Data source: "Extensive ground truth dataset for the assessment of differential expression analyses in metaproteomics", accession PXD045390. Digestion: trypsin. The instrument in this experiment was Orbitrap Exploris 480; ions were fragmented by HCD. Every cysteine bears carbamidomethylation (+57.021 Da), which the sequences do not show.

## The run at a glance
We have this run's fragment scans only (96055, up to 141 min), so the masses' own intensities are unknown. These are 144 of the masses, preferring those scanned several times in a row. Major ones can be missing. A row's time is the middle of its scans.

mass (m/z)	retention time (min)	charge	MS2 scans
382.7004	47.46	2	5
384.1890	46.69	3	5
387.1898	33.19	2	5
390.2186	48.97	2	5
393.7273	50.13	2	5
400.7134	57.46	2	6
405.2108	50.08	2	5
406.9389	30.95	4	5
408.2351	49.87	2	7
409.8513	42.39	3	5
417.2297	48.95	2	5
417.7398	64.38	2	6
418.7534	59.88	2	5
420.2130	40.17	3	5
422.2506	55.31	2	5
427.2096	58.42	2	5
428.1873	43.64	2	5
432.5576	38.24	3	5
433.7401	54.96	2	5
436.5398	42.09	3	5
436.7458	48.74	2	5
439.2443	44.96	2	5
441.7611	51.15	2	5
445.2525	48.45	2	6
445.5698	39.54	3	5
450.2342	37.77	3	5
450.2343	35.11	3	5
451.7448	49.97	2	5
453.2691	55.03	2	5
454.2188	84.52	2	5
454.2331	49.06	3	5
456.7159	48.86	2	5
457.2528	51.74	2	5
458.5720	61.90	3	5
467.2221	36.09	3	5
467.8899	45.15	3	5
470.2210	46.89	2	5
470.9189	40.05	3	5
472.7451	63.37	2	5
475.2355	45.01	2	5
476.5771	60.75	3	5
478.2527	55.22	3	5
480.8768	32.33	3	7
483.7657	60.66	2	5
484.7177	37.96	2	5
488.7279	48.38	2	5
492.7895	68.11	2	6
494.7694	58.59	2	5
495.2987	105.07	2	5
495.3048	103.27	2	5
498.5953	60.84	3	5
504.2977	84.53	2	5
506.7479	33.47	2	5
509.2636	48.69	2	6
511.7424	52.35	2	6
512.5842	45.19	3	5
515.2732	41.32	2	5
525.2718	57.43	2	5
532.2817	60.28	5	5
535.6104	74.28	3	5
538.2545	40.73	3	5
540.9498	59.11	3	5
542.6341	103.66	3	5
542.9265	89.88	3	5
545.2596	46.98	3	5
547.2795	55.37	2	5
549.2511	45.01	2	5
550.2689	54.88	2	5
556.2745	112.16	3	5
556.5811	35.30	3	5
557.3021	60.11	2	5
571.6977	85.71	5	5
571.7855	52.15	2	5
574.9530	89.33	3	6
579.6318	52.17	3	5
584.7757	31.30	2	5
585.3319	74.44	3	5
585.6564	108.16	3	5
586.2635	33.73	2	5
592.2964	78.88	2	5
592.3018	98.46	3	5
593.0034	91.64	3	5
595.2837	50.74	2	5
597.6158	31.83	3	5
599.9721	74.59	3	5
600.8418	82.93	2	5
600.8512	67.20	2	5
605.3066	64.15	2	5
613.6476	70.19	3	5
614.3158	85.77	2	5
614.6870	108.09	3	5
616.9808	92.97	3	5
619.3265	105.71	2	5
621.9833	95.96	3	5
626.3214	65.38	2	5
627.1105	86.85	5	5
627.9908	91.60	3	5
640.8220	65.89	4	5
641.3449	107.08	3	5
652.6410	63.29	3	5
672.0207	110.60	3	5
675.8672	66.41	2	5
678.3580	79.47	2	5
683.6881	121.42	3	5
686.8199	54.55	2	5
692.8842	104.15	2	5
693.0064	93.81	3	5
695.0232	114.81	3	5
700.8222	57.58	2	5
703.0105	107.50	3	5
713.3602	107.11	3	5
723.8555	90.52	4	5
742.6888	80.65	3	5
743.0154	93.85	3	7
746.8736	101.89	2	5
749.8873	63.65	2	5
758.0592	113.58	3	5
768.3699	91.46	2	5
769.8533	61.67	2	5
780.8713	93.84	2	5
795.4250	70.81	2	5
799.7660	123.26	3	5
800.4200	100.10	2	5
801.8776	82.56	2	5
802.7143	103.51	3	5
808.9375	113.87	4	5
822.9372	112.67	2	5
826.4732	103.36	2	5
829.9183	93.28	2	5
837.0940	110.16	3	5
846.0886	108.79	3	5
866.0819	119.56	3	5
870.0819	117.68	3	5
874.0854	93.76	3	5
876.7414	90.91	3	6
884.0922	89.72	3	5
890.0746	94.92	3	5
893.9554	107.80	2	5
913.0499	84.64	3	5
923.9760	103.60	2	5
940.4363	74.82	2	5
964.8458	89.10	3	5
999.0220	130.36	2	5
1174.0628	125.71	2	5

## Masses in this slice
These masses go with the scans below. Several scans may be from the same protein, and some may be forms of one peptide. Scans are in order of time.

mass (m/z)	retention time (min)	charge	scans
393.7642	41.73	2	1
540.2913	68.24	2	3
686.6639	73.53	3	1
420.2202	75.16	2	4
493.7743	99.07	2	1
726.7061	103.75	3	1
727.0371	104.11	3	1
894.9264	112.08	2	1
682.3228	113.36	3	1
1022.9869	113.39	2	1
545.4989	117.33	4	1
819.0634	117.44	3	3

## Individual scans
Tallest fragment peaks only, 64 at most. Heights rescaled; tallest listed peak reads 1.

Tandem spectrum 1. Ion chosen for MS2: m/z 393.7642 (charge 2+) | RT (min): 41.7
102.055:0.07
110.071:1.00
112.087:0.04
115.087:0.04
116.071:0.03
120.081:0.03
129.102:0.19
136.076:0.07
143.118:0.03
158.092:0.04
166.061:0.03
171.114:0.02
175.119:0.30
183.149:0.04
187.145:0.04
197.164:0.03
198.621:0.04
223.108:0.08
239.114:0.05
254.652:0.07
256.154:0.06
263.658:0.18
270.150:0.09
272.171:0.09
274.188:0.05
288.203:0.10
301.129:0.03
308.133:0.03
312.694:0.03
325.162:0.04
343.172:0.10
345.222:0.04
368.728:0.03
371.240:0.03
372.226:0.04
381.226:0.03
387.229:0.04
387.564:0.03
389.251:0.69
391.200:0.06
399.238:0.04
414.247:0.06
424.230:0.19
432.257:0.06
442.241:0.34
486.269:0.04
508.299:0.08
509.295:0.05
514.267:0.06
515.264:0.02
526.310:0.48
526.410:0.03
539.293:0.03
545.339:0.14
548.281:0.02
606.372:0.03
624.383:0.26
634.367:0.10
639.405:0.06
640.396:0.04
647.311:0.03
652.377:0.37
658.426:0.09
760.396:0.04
Putative peptide: KLLSAVR
P(correct): 0.90
Lower-ranked matches: none
What each peak is: 175.119: y(1) | 545.339: y(5) | 658.426: y(6) | 414.247: y(4)-H2O | 432.257: y(4) | 274.188: y(2) | 158.092: y(1)-NH3 | 345.222: y(3) | 112.087: R-NH3 immonium
Probably co-isolated: EGRVPLHTLR, 3+, precursor 393.23. Ions: 288.203: y(2) | 343.172: b(3) | 389.251: y(3) | 442.241: b(4) | 526.310: y(4) | 539.293: b(5) | 652.377: b(6)

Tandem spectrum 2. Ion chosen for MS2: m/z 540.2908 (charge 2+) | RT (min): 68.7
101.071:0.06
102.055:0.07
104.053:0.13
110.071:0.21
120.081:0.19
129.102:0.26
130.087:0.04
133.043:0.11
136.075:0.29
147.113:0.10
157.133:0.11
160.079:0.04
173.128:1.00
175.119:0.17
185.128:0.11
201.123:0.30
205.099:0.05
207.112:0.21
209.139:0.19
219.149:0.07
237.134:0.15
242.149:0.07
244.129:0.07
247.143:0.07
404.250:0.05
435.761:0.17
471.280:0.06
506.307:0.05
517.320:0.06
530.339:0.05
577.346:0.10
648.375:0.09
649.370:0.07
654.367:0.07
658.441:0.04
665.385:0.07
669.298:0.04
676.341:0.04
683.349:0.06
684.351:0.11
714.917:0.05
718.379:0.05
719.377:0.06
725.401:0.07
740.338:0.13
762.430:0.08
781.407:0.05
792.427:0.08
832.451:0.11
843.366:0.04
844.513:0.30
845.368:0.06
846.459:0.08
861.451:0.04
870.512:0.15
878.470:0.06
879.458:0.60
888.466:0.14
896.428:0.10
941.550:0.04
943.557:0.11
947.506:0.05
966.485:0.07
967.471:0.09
Putative peptide: none found

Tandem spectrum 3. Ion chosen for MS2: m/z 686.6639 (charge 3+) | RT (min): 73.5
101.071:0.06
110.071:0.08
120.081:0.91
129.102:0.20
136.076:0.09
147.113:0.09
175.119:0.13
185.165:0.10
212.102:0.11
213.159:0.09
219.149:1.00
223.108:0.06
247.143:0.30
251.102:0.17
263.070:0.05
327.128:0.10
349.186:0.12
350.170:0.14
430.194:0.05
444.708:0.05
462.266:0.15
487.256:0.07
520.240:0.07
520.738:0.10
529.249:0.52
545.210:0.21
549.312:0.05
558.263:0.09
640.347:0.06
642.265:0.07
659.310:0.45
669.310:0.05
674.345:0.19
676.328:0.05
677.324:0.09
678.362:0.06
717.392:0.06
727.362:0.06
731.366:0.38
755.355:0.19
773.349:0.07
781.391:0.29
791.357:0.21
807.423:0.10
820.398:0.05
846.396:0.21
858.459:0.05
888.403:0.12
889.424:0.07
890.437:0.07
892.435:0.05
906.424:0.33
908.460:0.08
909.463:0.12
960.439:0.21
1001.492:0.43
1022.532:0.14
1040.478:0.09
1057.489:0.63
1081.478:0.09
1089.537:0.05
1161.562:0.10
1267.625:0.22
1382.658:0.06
Putative peptide: FVGDEKDPLPNDGPDISSR
P(correct): 0.99
Lower-ranked matches: none
What each peak is: 219.149: a(2) | 120.081: F immonium | 1057.489: y(10) | 529.249: y(10)++ | 1001.492: b(9) | 731.366: y(7) | 906.424: y(17)++ | 247.143: b(2) | 1267.625: y(12) | 960.439: y(9) | 791.357: b(7) | 846.396: y(8) | 674.345: y(6) | 462.266: y(4) | 175.119: y(1) | 349.186: y(3) | 888.403: b(8) | 212.102: internal PN | 520.738: y(10)-NH3++ | 327.128: internal PND | 520.240: y(10)-H2O++ | 773.349: b(7)-H2O | 1382.658: y(13) | 430.194: internal GDEK | 676.328: b(6) | 444.708: b(8)++ | 820.398: y(15)++

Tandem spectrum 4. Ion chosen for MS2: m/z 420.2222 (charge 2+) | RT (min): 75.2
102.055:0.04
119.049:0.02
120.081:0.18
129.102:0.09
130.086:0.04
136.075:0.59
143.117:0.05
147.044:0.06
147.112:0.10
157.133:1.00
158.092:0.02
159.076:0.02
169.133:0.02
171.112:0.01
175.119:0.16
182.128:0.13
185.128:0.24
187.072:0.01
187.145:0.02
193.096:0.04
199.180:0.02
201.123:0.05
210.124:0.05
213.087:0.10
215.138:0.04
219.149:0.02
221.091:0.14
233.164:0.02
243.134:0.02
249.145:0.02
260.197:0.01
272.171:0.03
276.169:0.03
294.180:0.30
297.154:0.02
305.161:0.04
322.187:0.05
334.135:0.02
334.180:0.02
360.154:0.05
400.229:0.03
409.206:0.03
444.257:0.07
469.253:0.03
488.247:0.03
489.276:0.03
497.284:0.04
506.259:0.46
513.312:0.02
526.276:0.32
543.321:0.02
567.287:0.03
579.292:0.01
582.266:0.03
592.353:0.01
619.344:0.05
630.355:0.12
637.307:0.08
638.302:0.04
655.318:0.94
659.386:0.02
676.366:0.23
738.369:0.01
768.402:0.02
Putative peptide: unassigned

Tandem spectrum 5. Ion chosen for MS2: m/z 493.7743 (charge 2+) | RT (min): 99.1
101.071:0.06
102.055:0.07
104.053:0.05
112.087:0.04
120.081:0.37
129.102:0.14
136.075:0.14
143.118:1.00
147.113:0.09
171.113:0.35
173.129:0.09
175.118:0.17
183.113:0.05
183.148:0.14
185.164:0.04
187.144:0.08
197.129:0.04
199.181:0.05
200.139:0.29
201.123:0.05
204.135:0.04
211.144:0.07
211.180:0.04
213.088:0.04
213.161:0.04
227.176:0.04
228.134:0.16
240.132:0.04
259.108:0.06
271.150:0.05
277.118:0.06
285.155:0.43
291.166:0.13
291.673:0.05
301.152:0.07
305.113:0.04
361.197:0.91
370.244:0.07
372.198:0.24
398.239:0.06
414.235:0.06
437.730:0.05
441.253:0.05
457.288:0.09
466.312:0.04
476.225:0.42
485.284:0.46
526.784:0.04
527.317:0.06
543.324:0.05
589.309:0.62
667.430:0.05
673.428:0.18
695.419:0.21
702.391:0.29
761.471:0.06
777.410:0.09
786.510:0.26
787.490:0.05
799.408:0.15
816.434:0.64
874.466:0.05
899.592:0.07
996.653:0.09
Putative peptide: GLNLIDWR
P(correct): 0.99
Lower-ranked matches: none
What each peak is: 143.118: a(2) | 361.197: y(2) | 816.434: y(6) | 589.309: y(4) | 285.155: b(3) | 476.225: y(3) | 171.113: b(2) | 702.391: y(5) | 200.139: internal LN-CO | 175.118: y(1) | 228.134: internal LN | 799.408: y(6)-NH3 | 370.244: a(4) | 398.239: b(4) | 199.181: internal LI-CO | 227.176: internal LI | 112.087: R-NH3 immonium
Probably co-isolated: RNTIPILSNVLLK, 3+, precursor 494.31. Ions: 147.113: y(1) | 271.150: b(2) | 372.198: b(3) | 485.284: b(4) | 695.419: b(6) | 786.510: y(7) | 899.592: y(8)

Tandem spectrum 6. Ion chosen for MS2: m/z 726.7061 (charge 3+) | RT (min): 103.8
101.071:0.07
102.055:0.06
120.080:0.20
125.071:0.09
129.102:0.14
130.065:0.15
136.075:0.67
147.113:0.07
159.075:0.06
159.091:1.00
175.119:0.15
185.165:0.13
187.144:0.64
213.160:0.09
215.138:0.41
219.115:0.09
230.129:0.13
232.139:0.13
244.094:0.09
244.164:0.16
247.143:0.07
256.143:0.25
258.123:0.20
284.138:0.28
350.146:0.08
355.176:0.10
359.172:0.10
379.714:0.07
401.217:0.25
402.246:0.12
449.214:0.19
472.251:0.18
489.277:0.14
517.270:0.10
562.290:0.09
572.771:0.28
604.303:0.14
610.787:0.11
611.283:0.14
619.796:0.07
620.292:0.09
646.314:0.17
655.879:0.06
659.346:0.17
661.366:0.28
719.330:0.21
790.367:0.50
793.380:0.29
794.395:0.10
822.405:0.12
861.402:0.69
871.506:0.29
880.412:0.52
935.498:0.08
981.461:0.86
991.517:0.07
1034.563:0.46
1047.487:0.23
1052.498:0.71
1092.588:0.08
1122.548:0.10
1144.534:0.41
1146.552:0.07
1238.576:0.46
Putative peptide: LVPHDVPIYPWAADDSLNR
P(correct): 0.99
Lower-ranked matches: none
What each peak is: 159.091: W immonium | 861.402: y(8) | 136.075: Y immonium | 790.367: y(7) | 1034.563: b(9) | 1144.534: y(10) | 871.506: b(8) | 572.771: y(10)++ | 661.366: b(6) | 284.138: internal PW | 256.143: internal PW-CO | 1047.487: y(9) | 719.330: y(6) | 258.123: internal WA | 449.214: internal VPHD | 472.251: y(4)-NH3 | 659.346: b(11)++ | 175.119: y(1) | 604.303: y(5) | 489.277: y(4) | 185.165: a(2) | 230.129: internal WA-CO | 402.246: y(3) | 355.176: internal PWA | 562.290: b(5) | 213.160: b(2) | 350.146: internal PHD | 379.714: b(7)++
Probably co-isolated: TLWATSFEDAVGR, 2+, precursor 726.86. Ions: 215.138: b(2) | 232.139: y(2) | 401.217: b(3) | 517.270: y(5) | 646.314: y(6) | 793.380: y(7) | 880.412: y(8) | 981.461: y(9) | 1052.498: y(10) | 1238.576: y(11)

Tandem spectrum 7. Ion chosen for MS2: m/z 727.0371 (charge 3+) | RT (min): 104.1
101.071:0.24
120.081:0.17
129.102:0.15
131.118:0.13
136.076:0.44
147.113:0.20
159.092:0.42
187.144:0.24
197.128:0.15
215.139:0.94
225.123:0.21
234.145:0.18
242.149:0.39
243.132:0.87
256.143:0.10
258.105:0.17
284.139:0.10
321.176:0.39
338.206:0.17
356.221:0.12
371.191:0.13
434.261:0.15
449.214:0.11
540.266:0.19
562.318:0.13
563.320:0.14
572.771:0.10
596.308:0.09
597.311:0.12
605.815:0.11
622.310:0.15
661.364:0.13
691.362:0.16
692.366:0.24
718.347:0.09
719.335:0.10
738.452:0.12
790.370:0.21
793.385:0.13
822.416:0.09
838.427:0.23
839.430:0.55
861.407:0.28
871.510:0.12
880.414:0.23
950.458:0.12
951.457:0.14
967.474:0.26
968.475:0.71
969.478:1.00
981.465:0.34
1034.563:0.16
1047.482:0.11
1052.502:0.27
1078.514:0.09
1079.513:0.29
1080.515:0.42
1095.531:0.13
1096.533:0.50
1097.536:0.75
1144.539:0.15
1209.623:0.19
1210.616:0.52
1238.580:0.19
Putative peptide: LVPHDVPIYPWAADDSLNR as its M+1 isotope
P(correct): 0.90
Lower-ranked matches: none
What each peak is: 136.076: Y immonium | 159.092: W immonium | 861.407: y(8) | 790.370: y(7) | 1034.563: b(9) | 1144.539: y(10) | 661.364: b(6) | 871.510: b(8) | 1047.482: y(9) | 719.335: y(6) | 572.771: y(10)++

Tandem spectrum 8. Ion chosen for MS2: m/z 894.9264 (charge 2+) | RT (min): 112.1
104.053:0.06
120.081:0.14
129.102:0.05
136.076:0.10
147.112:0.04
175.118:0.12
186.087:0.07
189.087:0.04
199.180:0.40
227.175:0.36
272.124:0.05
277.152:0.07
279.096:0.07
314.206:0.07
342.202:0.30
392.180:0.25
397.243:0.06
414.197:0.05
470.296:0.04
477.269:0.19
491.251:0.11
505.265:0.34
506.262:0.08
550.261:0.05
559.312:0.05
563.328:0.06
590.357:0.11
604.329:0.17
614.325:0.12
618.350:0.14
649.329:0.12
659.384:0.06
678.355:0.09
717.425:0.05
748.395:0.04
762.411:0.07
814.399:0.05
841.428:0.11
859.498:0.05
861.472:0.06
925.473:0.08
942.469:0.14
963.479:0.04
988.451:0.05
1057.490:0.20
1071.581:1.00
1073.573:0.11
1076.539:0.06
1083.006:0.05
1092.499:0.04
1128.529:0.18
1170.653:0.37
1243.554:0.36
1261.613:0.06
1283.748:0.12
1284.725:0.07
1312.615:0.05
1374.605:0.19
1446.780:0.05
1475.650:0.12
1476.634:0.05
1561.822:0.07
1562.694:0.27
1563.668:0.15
Putative peptide: LLSTMDADTYDQFLR
P(correct): 0.99
Lower-ranked matches: none
What each peak is: 199.180: a(2) | 1243.554: y(10) | 227.175: b(2) | 1057.490: y(8) | 1374.605: y(11) | 1128.529: y(9) | 120.081: F immonium | 942.469: y(7) | 175.118: y(1) | 1475.650: y(12) | 136.076: Y immonium | 678.355: y(5) | 314.206: b(3) | 563.328: y(4) | 397.243: b(4)-H2O | 104.053: M immonium
Probably co-isolated: LLDYIVPDTVHVLYK, 2+, precursor 894.50. Ions: 147.112: y(1) | 342.202: b(3) | 505.265: b(4) | 618.350: b(5) | 659.384: y(5) | 859.498: y(7) | 1071.581: y(9) | 1170.653: y(10) | 1561.822: y(13)

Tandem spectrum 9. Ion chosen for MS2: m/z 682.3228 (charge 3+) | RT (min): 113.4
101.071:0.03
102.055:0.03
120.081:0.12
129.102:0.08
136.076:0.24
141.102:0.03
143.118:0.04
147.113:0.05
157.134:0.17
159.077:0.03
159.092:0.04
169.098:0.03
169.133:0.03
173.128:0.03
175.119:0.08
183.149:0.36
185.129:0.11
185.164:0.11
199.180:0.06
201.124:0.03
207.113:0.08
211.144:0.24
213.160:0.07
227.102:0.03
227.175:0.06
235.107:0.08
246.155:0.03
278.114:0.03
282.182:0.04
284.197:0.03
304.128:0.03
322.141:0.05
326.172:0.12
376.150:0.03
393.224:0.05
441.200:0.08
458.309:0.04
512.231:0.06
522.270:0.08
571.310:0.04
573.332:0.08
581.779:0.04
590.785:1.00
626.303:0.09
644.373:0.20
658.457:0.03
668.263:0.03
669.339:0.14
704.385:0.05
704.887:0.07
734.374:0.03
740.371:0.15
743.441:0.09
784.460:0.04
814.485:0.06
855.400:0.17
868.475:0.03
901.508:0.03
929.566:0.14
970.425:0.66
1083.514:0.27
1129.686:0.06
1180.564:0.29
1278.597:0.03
Putative peptide: GGYFDQPYDTSAVADIVAR
P(correct): 0.99
Lower-ranked matches: none
What each peak is: 136.076: Y immonium | 644.373: y(6) | 120.081: F immonium | 743.441: y(7) | 573.332: y(5) | 175.119: y(1) | 814.485: y(8) | 458.309: y(4) | 278.114: b(3) | 101.071: Q immonium | 901.508: y(9) | 668.263: b(6) | 246.155: y(2)
Probably co-isolated: LAPLDDAFEFAR, 2+, precursor 682.85. Ions: 185.129: b(2) | 282.182: b(3) | 393.224: y(3) | 522.270: y(4) | 669.339: y(5) | 740.371: y(6) | 855.400: y(7) | 970.425: y(8) | 1083.514: y(9) | 1180.564: y(10)

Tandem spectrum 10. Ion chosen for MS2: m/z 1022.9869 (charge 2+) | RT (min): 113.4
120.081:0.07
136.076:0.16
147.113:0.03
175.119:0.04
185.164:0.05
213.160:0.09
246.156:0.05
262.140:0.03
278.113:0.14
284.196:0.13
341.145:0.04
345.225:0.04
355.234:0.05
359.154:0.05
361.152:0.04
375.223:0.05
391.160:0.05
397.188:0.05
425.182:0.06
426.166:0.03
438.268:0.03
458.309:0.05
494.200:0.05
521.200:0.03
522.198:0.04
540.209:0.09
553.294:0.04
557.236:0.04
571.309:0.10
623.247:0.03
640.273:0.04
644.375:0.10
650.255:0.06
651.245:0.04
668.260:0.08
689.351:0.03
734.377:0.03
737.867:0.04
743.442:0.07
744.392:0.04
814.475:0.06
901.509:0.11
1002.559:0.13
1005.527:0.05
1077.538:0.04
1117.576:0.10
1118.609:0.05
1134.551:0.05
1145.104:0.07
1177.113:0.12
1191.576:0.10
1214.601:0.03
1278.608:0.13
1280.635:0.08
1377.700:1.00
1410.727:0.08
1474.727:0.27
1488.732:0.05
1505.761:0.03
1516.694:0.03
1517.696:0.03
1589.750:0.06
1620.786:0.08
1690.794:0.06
Same neutral mass as scan 9, in a different charge state and at about the same time. Shared peaks include scan 9's b(6), y(1), y(2), y(4), y(6), y(7), y(8) and y(9).
Putative peptide: GGYFDQPYDTSAVADIVAR
P(correct): 0.99
Lower-ranked matches: none
What each peak is: 1377.700: y(13) | 136.076: Y immonium | 278.113: b(3) | 1002.559: y(10) | 901.509: y(9) | 644.375: y(6) | 1117.576: y(11) | 540.209: b(5) | 1280.635: y(12) | 668.260: b(6) | 1620.786: y(15) | 120.081: F immonium | 743.442: y(7) | 650.255: b(6)-H2O | 425.182: b(4) | 814.475: y(8) | 458.309: y(4) | 397.188: a(4) | 246.156: y(2) | 1488.732: y(14)-NH3 | 391.160: internal FDQ | 175.119: y(1) | 345.225: y(3) | 522.198: b(5)-H2O | 640.273: a(6) | 341.145: internal DQP | 651.245: b(6)-NH3 | 426.166: internal YFD | 1505.761: y(14) | 689.351: y(13)++
Probably co-isolated: VLAATDPVSGGPM[Oxidation]VDMILDK, 2+, precursor 1023.02. Ions: 147.113: y(1) | 213.160: b(2) | 262.140: y(2) | 284.196: b(3) | 355.234: b(4) | 375.223: y(3) | 571.309: b(6) | 734.377: y(6) | 1077.538: y(9) | 1134.551: y(10) | 1191.576: y(11) | 1278.608: y(12) | 1474.727: y(14) | 1589.750: y(15) | 1690.794: y(16)

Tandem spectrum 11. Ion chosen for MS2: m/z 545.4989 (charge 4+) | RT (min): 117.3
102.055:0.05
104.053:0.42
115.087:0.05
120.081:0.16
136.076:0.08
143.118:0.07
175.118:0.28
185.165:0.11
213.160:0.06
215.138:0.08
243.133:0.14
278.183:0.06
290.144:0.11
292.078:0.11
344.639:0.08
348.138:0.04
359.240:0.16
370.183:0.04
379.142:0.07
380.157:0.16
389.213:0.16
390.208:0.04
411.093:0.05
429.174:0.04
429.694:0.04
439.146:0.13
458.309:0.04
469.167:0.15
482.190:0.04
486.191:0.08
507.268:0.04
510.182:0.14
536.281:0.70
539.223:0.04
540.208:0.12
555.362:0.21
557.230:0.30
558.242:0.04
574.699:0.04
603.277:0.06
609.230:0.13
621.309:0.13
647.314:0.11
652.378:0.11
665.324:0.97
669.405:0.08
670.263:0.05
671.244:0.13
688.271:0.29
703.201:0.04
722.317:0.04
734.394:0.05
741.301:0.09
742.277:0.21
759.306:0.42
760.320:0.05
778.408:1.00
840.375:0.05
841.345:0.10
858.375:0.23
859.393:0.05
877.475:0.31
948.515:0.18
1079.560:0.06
Putative peptide: unassigned
Part of the spectrum fits: QGDNAAMAVIEFVDR, 3+, precursor 545.93. Ions: 175.118: y(1) | 290.144: y(2) | 389.213: y(3) | 486.191: b(5) | 536.281: y(4) | 557.230: b(6) | 665.324: y(5) | 688.271: b(7) | 759.306: b(8) | 778.408: y(6) | 858.375: b(9) | 877.475: y(7) | 948.515: y(8) | 1079.560: y(9)

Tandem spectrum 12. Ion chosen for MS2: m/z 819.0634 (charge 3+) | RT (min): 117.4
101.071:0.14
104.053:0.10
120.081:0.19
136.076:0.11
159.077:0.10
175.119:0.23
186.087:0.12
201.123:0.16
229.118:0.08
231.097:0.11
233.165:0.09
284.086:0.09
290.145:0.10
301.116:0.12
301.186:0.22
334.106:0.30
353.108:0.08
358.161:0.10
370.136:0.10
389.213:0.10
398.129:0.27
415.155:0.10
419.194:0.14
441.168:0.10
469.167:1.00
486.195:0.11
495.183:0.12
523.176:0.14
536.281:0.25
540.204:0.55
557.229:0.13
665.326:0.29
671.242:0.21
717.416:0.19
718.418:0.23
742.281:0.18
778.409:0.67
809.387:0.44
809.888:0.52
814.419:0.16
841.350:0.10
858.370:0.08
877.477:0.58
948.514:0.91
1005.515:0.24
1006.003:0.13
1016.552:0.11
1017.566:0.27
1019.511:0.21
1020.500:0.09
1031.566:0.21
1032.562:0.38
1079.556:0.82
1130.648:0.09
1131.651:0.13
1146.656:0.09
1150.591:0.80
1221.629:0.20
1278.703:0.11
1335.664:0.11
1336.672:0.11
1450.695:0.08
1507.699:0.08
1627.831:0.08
Putative peptide: unassigned
Part of the spectrum fits: QGDNAAMAVIEFVDR, 2+, precursor 818.39. Ions: 175.119: y(1) | 186.087: b(2) | 290.145: y(2) | 301.116: b(3) | 389.213: y(3) | 415.155: b(4) | 486.195: b(5) | 536.281: y(4) | 557.229: b(6) | 665.326: y(5) | 778.409: y(6) | 877.477: y(7) | 948.514: y(8) | 1079.556: y(9) | 1150.591: y(10) | 1221.629: y(11) | 1335.664: y(12) | 1450.695: y(13)

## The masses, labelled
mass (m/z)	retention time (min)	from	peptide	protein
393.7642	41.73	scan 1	KLLSAVR	NAD(P)H dehydrogenase (A0A1L3ZDJ5)
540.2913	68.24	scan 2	unlabelled	-
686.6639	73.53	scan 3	FVGDEKDPLPNDGPDISSR	vbsS
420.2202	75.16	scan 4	unlabelled	-
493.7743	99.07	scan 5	GLNLIDWR	vbsS
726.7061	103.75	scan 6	LVPHDVPIYPWAADDSLNR	vbsS
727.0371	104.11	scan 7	LVPHDVPIYPWAADDSLNR as its M+1 isotope	vbsS
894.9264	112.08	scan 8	LLSTMDADTYDQFLR	vbsS
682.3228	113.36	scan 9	GGYFDQPYDTSAVADIVAR	NAD(P)H dehydrogenase (A0A1L3ZDJ5)
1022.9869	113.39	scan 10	GGYFDQPYDTSAVADIVAR	NAD(P)H dehydrogenase (A0A1L3ZDJ5)
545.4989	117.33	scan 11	unlabelled	-
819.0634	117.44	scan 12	unlabelled	-

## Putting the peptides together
- Scans 1, 9 and 10: 2 peptides of NAD(P)H dehydrogenase (BMW22_20550, A0A1L3ZDJ5, Rhizobium leguminosarum). These scans cover residues 54-72 and 191-197 of its 197 residues.
- Scans 3, 5, 6, 7 and 8: 4 peptides of Non-ribosomal peptide synthetase involved in vicibactin siderophore synthesis (vbsS, Q1M4E5, Rhizobium johnstonii). These scans cover residues 1213-1246 and 1265-1291 of its 1333 residues.